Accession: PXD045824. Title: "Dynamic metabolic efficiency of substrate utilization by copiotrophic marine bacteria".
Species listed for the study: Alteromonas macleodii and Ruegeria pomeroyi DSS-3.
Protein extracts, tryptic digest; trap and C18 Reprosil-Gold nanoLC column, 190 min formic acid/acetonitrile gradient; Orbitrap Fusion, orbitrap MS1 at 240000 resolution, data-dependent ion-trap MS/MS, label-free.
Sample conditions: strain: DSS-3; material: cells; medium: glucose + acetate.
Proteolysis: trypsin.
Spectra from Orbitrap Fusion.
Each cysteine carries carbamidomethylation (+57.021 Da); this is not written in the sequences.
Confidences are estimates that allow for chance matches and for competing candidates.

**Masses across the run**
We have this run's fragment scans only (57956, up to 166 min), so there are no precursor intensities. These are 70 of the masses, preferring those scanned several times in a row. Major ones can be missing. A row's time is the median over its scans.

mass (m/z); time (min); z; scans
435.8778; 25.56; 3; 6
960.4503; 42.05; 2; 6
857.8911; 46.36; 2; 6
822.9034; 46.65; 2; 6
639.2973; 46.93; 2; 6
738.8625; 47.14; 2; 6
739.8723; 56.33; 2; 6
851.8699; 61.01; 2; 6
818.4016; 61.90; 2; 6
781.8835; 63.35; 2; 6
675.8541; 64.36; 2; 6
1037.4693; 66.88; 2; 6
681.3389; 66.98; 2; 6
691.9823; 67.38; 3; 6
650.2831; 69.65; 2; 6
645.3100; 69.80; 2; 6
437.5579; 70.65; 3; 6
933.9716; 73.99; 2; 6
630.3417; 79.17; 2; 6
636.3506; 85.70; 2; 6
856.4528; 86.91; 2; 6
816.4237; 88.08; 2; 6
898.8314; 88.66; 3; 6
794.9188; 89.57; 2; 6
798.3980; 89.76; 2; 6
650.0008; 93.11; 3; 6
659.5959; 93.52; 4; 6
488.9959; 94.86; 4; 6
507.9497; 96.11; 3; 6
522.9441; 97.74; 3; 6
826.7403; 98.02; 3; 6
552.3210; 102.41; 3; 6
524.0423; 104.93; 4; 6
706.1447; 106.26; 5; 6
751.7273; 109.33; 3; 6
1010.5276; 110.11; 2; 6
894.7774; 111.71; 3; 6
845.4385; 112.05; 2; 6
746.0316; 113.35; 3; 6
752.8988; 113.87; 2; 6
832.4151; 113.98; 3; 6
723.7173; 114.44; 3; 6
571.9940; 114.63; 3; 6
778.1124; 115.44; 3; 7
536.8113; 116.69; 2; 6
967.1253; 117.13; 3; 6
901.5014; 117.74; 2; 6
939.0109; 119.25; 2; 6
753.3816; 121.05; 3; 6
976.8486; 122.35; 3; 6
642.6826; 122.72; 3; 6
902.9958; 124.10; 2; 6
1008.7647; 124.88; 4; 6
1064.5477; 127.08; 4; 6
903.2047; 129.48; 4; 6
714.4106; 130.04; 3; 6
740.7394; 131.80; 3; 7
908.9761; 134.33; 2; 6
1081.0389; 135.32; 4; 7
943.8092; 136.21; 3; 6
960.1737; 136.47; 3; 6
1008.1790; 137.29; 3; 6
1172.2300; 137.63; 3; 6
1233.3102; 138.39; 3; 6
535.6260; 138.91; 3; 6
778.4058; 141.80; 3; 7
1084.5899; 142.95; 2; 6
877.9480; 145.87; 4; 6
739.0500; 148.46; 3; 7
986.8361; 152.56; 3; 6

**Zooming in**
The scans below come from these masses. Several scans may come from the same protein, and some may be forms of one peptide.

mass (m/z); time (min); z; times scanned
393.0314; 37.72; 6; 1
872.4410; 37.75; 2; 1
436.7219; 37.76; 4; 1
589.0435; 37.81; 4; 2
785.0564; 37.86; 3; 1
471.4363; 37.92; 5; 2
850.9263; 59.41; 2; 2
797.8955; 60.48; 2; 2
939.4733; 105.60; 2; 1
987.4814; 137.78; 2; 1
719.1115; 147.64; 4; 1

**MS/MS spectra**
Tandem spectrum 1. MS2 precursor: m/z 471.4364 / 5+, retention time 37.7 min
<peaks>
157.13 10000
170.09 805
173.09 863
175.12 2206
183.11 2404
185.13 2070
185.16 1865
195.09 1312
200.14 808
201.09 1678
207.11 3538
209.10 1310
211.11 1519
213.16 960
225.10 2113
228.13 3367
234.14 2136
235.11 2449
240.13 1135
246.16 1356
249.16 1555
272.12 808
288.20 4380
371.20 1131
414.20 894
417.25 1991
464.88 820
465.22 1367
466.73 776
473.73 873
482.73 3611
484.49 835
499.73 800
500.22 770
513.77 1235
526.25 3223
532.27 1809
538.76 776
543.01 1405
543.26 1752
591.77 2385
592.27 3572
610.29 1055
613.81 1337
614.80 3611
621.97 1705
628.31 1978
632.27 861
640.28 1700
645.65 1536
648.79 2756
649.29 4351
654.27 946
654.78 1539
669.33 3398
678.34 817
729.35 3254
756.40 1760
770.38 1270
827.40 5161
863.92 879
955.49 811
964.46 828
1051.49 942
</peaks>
Suggested sequence: ALYAAHGDKAEAEAAQKEQHSK [almost certain, 99%]
Peak assignments: a2 at 157.13, b2 at 185.13, y2 at 234.14, internal-AEA at 272.12, y3 at 371.20, y9^2 at 513.77, y5-H2O at 610.29, y11^2 at 613.81, y17^3 at 621.97, y5 at 628.31, y18^3 at 645.65, y19^3 at 669.33, y12^2 at 678.34, y6 at 756.40, y16^2 at 863.92, y8 at 955.49
Likely also present: LNMSHGTHDEIR [z=3] - y1 at 175.12, b2 at 228.13, y2 at 288.20, y3 at 417.25, y4 at 532.27, b6 at 640.28, y6 at 770.38, y7 at 827.40, y8 at 964.46, y9 at 1051.49

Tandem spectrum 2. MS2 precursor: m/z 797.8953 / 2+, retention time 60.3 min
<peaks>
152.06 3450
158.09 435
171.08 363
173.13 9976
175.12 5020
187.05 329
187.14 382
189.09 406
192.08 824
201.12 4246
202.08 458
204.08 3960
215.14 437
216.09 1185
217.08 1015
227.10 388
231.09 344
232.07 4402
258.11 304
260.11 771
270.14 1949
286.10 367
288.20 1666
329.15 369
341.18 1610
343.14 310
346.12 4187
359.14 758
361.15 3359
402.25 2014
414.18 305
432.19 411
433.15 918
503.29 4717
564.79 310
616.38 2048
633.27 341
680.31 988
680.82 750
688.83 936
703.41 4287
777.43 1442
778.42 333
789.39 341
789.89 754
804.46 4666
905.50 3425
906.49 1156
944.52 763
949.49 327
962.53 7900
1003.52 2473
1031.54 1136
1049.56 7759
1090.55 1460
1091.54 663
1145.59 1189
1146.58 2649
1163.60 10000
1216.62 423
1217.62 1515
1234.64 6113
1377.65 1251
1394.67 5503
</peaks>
Suggested sequence: TVCANSGTTSITNIR [almost certain, 99%]
Peak assignments: y1-NH3 at 158.09, internal-TS-H2O at 171.08, a2 at 173.13, y1 at 175.12, internal-IT-CO at 187.14, internal-TS at 189.09, b2 at 201.12, internal-NS at 202.08, internal-CA-CO at 204.08, internal-IT at 215.14, internal-CA at 232.07, internal-VC at 260.11, y2 at 288.20, b3-H2O at 343.14, internal-CAN at 346.12, b3 at 361.15, y3 at 402.25, b4-H2O at 414.18, b4 at 432.19, internal-CANS at 433.15, y4 at 503.29, y5 at 616.38, b6 at 633.27, y13-H2O^2 at 688.83, y6 at 703.41, p-NH3^2 at 789.39, y7 at 804.46, y8 at 905.50, y9-H2O at 944.52, y9 at 962.53, y10-H2O at 1031.54, y10 at 1049.56, y11-H2O at 1145.59, y11-NH3 at 1146.58, y11 at 1163.60, y12-H2O at 1216.62, y12-NH3 at 1217.62, y12 at 1234.64, y13-NH3 at 1377.65, y13 at 1394.67

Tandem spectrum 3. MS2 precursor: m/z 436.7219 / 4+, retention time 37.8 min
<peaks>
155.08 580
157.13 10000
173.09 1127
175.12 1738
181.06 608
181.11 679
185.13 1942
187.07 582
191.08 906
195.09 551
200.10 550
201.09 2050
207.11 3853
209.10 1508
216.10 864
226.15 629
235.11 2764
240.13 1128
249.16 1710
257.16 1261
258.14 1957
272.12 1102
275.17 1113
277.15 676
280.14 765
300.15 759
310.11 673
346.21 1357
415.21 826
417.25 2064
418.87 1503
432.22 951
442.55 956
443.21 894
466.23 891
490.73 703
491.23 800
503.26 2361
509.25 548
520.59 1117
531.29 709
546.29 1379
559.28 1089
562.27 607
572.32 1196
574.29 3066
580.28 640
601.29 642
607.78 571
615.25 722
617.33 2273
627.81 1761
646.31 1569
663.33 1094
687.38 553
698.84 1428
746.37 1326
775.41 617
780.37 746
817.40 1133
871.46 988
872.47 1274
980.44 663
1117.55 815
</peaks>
Against scan 1, the neutral mass is about 609.29 Da lighter. The peaks in common include that scan's b2. Shifted by that mass, divided by the ion's charge: scan 1's y8 to 346.21 (y3 here), y16^2 to 559.28 (y11^2 here), y17^3 to 418.87 (y12^3 here), y18^3 to 442.55 (y13^3 here), y19^3 to 466.23 (y14^3 here).
Suggested sequence: ALYAAHGDKAEAEAAQK [almost certain, 99%]
Peak assignments: a2 at 157.13, internal-AE-CO at 173.09, internal-AH-CO at 181.11, b2 at 185.13, internal-HG at 195.09, internal-AQ at 200.10, internal-AE at 201.09, internal-YA-CO at 207.11, internal-AH at 209.10, internal-YA at 235.11, internal-LY-CO at 249.16, y2-H2O at 257.16, y2-NH3 at 258.14, internal-AEA at 272.12, y2 at 275.17, internal-LY at 277.15, internal-AAH at 280.14, internal-HGD at 310.11, y3 at 346.21, y4 at 417.25, y12^3 at 418.87, p-H2O^4 at 432.22, y13^3 at 442.55, internal-YAAH at 443.21, y14^3 at 466.23, y15^3 at 520.59, y5 at 546.29, y11^2 at 559.28, y6 at 617.33, y12^2 at 627.81, y13^2 at 663.33, y14^2 at 698.84, y7 at 746.37, y15^2 at 780.37, y8 at 817.40, y11 at 1117.55

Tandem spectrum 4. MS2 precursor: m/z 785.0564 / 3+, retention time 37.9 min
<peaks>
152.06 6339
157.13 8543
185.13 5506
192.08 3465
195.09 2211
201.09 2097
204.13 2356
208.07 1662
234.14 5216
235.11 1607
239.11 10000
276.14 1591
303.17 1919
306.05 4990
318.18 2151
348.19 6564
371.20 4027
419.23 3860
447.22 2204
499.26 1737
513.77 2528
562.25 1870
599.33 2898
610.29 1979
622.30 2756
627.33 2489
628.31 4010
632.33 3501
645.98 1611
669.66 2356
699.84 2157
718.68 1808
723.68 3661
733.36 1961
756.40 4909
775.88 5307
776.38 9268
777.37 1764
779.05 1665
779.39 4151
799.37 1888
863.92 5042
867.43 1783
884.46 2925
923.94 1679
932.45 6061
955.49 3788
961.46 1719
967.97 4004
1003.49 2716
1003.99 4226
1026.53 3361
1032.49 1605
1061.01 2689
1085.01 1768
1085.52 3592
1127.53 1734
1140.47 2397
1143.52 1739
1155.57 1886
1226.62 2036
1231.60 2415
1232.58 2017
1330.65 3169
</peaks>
Same neutral mass as scan 1, at another charge and at about the same time. Shared peaks include that scan's b2, y2, y3, y5, y6, y8, y9^2 and y16^2.
Suggested sequence: ALYAAHGDKAEAEAAQKEQHSK [almost certain, 99%]
Peak assignments: a2 at 157.13, b2 at 185.13, internal-HG at 195.09, internal-AE at 201.09, y2 at 234.14, internal-YA at 235.11, b3 at 348.19, y3 at 371.20, b4 at 419.23, y4 at 499.26, y9^2 at 513.77, a6 at 599.33, b6 at 627.33, y5 at 628.31, b14^2 at 699.84, y20^3 at 723.68, y6 at 756.40, p-H2O^3 at 779.05, p-H2O^3+i at 779.39, b8 at 799.37, y16^2 at 863.92, y7-NH3 at 867.43, y7 at 884.46, y17-NH3^2 at 923.94, y17^2 at 932.45, y8 at 955.49, y18^2 at 967.97, y19^2 at 1003.49, y19^2+i at 1003.99, y9 at 1026.53, y20^2 at 1085.01, y20^2+i at 1085.52, y10 at 1155.57
Likely also present: HTVAQANATLDENGK [z=2] - y2 at 204.13, b2 at 239.11, y3 at 318.18, y4 at 447.22, y5 at 562.25, y7 at 776.38, y9 at 961.46, y10 at 1032.49, y13 at 1330.65

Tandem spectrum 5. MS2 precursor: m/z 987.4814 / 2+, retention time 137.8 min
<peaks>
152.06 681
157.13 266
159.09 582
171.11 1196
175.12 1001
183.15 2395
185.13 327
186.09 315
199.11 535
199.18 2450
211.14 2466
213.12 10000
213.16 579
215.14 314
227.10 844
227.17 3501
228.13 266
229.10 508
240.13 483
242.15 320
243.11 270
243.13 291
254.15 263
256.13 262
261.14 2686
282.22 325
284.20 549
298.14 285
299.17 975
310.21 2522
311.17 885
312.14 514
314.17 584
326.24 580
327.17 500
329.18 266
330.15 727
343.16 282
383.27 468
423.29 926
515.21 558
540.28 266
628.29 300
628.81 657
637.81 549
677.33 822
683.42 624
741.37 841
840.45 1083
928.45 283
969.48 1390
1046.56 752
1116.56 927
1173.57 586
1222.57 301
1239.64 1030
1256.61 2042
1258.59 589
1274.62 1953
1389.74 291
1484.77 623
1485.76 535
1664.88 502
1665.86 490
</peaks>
Suggested sequence: NALWTDGGLMYPLPMTPP [highly likely, 90%]
Peak assignments: immonium W at 159.09, b2 at 186.09, y2 at 213.12, internal-GGL at 228.13, b3 at 299.17, internal-PMT-H2O at 312.14, y3 at 314.17, internal-PMT at 330.15, internal-DGGL at 343.16, internal-PLPMT at 540.28, b9 at 928.45, b11 at 1222.57

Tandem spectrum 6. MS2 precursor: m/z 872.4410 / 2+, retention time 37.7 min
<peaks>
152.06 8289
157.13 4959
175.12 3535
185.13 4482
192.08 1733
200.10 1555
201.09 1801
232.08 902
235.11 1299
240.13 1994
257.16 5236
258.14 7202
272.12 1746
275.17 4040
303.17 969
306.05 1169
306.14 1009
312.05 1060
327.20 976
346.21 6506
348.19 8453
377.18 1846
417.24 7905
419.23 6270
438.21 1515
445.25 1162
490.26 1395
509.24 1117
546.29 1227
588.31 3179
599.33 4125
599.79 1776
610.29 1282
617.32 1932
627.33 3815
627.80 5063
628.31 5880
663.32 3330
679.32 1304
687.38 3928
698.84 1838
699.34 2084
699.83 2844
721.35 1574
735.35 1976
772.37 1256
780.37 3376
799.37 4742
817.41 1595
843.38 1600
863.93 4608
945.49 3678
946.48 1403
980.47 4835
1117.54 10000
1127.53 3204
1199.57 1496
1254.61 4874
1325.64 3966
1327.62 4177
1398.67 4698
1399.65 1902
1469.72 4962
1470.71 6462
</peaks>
Same neutral mass as scan 3, in a different charge state and at about the same time. The peaks in common include that scan's y5, y6, y8, y11, y12^2, y13^2, y14^2 and y15^2.
Suggested sequence: ALYAAHGDKAEAEAAQK [highly likely, 90%]
Peak assignments: a2 at 157.13, b2 at 185.13, internal-AQ at 200.10, internal-AE at 201.09, internal-YA at 235.11, y2-H2O at 257.16, y2-NH3 at 258.14, internal-AEA at 272.12, y2 at 275.17, internal-YAA at 306.14, y3 at 346.21, b3 at 348.19, y4 at 417.24, b4 at 419.23, internal-HGDK at 438.21, b5 at 490.26, y5 at 546.29, a6 at 599.33, b12^2 at 599.79, y6 at 617.32, b6 at 627.33, y12^2 at 627.80, y12^2+i at 628.31, y13^2 at 663.32, y14^2 at 698.84, y14^2+i at 699.34, b14^2 at 699.83, b15^2 at 735.35, y15^2 at 780.37, b8 at 799.37, y8 at 817.41, p-NH3^2 at 863.93, y9 at 945.49, y11 at 1117.54, b11 at 1127.53, y12 at 1254.61, y13 at 1325.64, b13 at 1327.62, b14 at 1398.67, b15 at 1469.72

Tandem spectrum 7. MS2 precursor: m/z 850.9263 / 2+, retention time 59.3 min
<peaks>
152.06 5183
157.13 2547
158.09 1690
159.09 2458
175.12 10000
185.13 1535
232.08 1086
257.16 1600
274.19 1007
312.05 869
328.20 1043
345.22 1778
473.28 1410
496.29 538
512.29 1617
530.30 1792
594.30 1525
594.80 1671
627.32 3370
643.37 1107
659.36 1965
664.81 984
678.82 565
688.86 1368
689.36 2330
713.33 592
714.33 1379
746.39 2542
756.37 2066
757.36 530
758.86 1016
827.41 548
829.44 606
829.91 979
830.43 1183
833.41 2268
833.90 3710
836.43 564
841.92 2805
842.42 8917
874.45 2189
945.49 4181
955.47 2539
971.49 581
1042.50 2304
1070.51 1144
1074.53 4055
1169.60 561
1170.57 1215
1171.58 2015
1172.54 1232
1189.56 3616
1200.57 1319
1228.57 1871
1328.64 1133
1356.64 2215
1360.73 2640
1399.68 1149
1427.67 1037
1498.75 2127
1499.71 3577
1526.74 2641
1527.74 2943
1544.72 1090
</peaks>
Suggested sequence: ALGNRDEAQSWQAVR [almost certain, 99%]
Peak assignments: a2 at 157.13, y1-NH3 at 158.09, immonium W at 159.09, y1 at 175.12, b2 at 185.13, y2-NH3 at 257.16, y2 at 274.19, y3-NH3 at 328.20, y3 at 345.22, y4 at 473.28, b5 at 512.29, b6 at 627.32, y5 at 659.36, y11-NH3^2 at 664.81, b12^2 at 678.82, b13^2 at 714.33, y6 at 746.39, b7 at 756.37, y13^2 at 758.86, b8 at 827.41, p-H2O^2 at 841.92, p-NH3^2 at 842.42, y7 at 874.45, y8 at 945.49, b9 at 955.47, b10 at 1042.50, y9 at 1074.53, y10-NH3 at 1172.54, y10 at 1189.56, a11 at 1200.57, b11 at 1228.57, y11-NH3 at 1328.64, b12 at 1356.64, a13 at 1399.68, b13 at 1427.67, a14 at 1498.75, y13-NH3 at 1499.71, b14 at 1526.74, b14+i at 1527.74

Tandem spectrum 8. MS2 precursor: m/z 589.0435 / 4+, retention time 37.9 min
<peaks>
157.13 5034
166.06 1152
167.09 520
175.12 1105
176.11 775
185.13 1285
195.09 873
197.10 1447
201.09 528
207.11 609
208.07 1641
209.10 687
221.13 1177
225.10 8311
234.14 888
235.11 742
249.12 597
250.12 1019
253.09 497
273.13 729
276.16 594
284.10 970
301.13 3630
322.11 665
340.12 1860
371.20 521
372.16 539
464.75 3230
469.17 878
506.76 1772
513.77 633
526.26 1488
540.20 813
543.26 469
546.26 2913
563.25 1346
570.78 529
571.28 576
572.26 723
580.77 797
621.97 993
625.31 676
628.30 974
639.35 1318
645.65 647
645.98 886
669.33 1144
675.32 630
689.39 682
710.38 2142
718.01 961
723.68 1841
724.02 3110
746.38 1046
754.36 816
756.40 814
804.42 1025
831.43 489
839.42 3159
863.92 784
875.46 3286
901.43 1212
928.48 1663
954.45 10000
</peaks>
The same neutral mass as scan 1, in a different charge state and at about the same time. Recurring here: that scan's y3, y5, y6, y9^2, y16^2, y17^3, y18^3 and y19^3.
Suggested sequence: ALYAAHGDKAEAEAAQKEQHSK [almost certain, 99%]
Peak assignments: a2 at 157.13, y4^3 at 167.09, b2 at 185.13, y2 at 234.14, y3 at 371.20, y9^2 at 513.77, y17^3 at 621.97, y5 at 628.30, y18^3 at 645.65, y18^3+i at 645.98, y19^3 at 669.33, y20^3 at 723.68, y20^3+i at 724.02, y6 at 756.40, y16^2 at 863.92
Likely also present: SHDEALTYSR [z=2] - y1 at 175.12, b2 at 225.10, b3 at 340.12, b4 at 469.17, y4 at 526.26, b5 at 540.20, y5 at 639.35, y6 at 710.38, y7 at 839.42, y8 at 954.45

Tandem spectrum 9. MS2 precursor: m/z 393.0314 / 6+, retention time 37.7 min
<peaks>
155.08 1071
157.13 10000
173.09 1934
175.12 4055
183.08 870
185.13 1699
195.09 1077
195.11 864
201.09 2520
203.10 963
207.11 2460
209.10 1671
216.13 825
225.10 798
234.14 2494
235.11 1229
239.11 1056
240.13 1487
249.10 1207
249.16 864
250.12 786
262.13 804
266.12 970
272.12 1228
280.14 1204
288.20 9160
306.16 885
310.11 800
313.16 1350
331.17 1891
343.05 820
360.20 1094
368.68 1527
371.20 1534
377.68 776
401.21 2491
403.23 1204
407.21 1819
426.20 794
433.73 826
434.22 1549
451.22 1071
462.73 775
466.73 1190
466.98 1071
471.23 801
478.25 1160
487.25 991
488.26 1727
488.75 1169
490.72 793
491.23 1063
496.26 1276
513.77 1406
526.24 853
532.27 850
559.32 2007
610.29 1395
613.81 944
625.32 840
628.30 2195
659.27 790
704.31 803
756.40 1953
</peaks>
The same neutral mass as scan 8, at another charge and at about the same time. The peaks in common include that scan's b2, y2, y3, y5, y6 and y9^2.
Suggested sequence: ALYAAHGDKAEAEAAQKEQHSK [highly likely, 90%]
Peak assignments: a2 at 157.13, b2 at 185.13, y2-H2O at 216.13, y2 at 234.14, internal-AHG at 266.12, internal-AEA at 272.12, internal-AAH at 280.14, internal-HGD at 310.11, y3 at 371.20, b4-H2O at 401.21, y7-H2O^2 at 433.73, y7-NH3^2 at 434.22, y8^2 at 478.25, y9^2 at 513.77, y5-H2O at 610.29, y11^2 at 613.81, y5 at 628.30, y6 at 756.40

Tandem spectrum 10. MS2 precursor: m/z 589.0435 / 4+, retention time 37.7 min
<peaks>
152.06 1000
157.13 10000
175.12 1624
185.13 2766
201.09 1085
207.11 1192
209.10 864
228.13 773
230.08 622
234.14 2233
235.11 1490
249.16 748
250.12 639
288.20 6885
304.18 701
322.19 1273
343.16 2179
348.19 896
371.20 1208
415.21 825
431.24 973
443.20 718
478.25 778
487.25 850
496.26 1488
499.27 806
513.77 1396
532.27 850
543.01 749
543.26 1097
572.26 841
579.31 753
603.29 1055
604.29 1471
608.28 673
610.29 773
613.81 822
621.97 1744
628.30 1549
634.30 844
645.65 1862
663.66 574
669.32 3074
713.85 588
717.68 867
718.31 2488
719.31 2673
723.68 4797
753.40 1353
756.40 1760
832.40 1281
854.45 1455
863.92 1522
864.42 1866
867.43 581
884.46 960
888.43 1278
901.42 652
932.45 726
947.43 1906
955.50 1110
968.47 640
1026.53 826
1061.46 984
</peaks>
Same precursor as scan 8 and at about the same time. The peaks in common include that scan's y5, y6, y9^2, y16^2, y17^3, y18^3, y19^3 and y20^3.
Suggested sequence: ALYAAHGDKAEAEAAQKEQHSK [almost certain, 99%]
Peak assignments: a2 at 157.13, b2 at 185.13, internal-AE at 201.09, internal-YA-CO at 207.11, internal-AH at 209.10, y2 at 234.14, internal-YA at 235.11, internal-AEAA at 343.16, b3 at 348.19, y3 at 371.20, internal-YAAH at 443.20, y8^2 at 478.25, y4 at 499.27, y9^2 at 513.77, y20^4 at 543.01, y20^4+i at 543.26, y5-H2O at 610.29, y11^2 at 613.81, y17^3 at 621.97, y5 at 628.30, y18^3 at 645.65, y19^3 at 669.32, y13^2 at 713.85, y20^3 at 723.68, y6 at 756.40, y16^2 at 863.92, y16^2+i at 864.42, y7-NH3 at 867.43, y7 at 884.46, y17^2 at 932.45, y8 at 955.50, y9 at 1026.53
Likely also present: ALHTGHGVDIR [z=2] - y1 at 175.12, y2 at 288.20, b3 at 322.19, y7 at 753.40, y8 at 854.45, b9 at 888.43

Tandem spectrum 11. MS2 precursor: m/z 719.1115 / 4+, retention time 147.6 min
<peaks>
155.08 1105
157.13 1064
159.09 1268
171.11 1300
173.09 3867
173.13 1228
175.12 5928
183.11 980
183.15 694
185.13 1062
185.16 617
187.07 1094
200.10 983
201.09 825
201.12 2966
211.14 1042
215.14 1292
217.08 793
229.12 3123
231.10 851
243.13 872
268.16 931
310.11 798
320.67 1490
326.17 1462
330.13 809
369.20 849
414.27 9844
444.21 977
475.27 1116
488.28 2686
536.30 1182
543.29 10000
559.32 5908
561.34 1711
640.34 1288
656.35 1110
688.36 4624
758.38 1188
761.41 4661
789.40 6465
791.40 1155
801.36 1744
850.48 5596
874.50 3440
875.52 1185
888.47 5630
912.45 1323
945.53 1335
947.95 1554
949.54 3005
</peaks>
Suggested sequence: no peptide assigned

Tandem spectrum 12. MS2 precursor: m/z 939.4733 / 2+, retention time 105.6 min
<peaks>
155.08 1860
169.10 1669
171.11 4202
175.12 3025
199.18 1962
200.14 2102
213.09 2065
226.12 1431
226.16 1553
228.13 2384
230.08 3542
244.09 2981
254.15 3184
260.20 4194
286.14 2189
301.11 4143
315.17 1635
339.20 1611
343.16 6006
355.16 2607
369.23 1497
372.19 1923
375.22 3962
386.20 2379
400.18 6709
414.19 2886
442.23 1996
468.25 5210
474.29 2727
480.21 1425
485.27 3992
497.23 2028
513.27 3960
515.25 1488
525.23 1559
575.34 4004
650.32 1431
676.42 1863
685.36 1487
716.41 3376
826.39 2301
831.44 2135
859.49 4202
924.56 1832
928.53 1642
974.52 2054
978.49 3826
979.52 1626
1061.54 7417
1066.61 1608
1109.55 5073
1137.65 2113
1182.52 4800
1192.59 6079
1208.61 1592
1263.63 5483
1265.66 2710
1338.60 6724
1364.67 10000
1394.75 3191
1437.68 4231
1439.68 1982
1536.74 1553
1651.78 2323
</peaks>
Suggested sequence: LIPDSGSVMFDGQSVLGR [highly likely, 90%]
Peak assignments: y1 at 175.12, a2 at 199.18, y7 at 716.41, y16^2 at 826.39, y8 at 831.44, y9 at 978.49, y10 at 1109.55, y11 at 1208.61, y14 at 1439.68, y16 at 1651.78
Likely also present: VADNITAMSDGNLTVDLK [z=2] - b2 at 171.11, y2 at 260.20, b3 at 286.14, y3 at 375.22, b4 at 400.18, y4 at 474.29, b5 at 513.27, y5 at 575.34, y8 at 859.49, y10 at 1061.54, y11 at 1192.59, y12 at 1263.63, y13 at 1364.67

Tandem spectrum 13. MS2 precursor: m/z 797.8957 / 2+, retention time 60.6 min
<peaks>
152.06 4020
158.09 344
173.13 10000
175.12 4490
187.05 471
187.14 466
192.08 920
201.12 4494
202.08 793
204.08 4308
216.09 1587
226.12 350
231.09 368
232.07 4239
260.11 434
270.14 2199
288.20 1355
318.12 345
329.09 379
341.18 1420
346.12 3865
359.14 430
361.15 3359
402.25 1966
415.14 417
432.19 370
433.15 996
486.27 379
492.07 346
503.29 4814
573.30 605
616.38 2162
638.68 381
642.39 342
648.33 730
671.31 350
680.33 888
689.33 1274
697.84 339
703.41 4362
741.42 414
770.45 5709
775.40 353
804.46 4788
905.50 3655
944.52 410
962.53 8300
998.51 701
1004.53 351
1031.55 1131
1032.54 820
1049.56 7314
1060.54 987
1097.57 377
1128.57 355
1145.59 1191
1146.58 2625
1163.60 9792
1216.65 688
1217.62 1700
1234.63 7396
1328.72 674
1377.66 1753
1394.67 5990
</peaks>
Same precursor as scan 2 and at about the same time. Recurring here: scan 2's y6, y7, y8, y9, y10, y11, y12 and y13.
Suggested sequence: TVCANSGTTSITNIR [almost certain, 99%]
Peak assignments: y1-NH3 at 158.09, a2 at 173.13, y1 at 175.12, b2 at 201.12, internal-NS at 202.08, internal-CA-CO at 204.08, internal-CA at 232.07, internal-VC at 260.11, y2 at 288.20, internal-CAN at 346.12, b3 at 361.15, y3 at 402.25, b4 at 432.19, internal-CANS at 433.15, y4-NH3 at 486.27, y4 at 503.29, y11-H2O^2 at 573.30, y5 at 616.38, y13-NH3^2 at 689.33, y13^2 at 697.84, y6 at 703.41, y7 at 804.46, y8 at 905.50, y9-H2O at 944.52, y9 at 962.53, y10-H2O at 1031.55, y10-NH3 at 1032.54, y10 at 1049.56, y11-H2O at 1145.59, y11-NH3 at 1146.58, y11 at 1163.60, y12 at 1234.63, y13 at 1394.67

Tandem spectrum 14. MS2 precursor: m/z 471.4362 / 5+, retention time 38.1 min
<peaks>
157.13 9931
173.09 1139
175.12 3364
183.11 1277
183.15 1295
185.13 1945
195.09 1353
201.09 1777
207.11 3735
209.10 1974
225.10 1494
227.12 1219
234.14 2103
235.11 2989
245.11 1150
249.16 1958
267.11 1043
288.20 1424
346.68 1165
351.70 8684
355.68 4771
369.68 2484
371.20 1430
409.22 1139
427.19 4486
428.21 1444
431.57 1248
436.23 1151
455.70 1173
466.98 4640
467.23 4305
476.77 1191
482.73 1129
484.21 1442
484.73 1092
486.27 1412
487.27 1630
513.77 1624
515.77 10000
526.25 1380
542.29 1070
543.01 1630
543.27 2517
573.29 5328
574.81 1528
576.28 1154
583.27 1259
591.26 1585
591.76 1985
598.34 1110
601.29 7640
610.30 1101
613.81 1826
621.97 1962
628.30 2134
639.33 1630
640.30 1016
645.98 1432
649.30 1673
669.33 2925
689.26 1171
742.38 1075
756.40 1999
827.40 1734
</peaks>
Same neutral mass as scan 9, at another charge and at about the same time. Recurring here: that scan's b2, y2, y3, y5, y6, y9^2 and y11^2.
Suggested sequence: ALYAAHGDKAEAEAAQKEQHSK [highly likely, 90%]
Peak assignments: a2 at 157.13, b2 at 185.13, y2 at 234.14, y3 at 371.20, y9^2 at 513.77, y16^3 at 576.28, y5-H2O at 610.30, y11^2 at 613.81, y17^3 at 621.97, y5 at 628.30, y19^3 at 669.33, y6 at 756.40

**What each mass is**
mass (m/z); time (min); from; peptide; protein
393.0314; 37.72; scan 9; ALYAAHGDKAEAEAAQKEQHSK; Uncharacterized protein (Q5LTH6)
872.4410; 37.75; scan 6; ALYAAHGDKAEAEAAQK; Uncharacterized protein (Q5LTH6)
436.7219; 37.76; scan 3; ALYAAHGDKAEAEAAQK; Uncharacterized protein (Q5LTH6)
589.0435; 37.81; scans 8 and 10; ALYAAHGDKAEAEAAQKEQHSK; Uncharacterized protein (Q5LTH6)
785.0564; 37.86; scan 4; ALYAAHGDKAEAEAAQKEQHSK; Uncharacterized protein (Q5LTH6)
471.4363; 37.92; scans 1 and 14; ALYAAHGDKAEAEAAQKEQHSK; Uncharacterized protein (Q5LTH6)
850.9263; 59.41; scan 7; ALGNRDEAQSWQAVR; Uncharacterized protein (Q5LTH6)
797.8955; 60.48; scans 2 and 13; TVCANSGTTSITNIR; Amino acid ABC transporter, periplasmic amino acid-binding protein (Q5LQX1)
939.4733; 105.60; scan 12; LIPDSGSVMFDGQSVLGR; Branched-chain amino acid ABC transporter, ATP-binding protein (Q5LUN5)
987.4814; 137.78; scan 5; NALWTDGGLMYPLPMTPP; Amino acid ABC transporter, periplasmic amino acid-binding protein (Q5LQX1)
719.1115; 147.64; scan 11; unknown; -

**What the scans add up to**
- Scans 1, 3, 4, 6, 7, 8, 9, 10 and 14: 3 peptides of Uncharacterized protein (SPO1438, Q5LTH6). These scans cover residues 41-77 of its 89 residues.
- Scans 2, 5 and 13: 2 peptides of Amino acid ABC transporter, periplasmic amino acid-binding protein (SPO2362, Q5LQX1). These scans cover residues 148-162 and 316-333 of its 333 residues.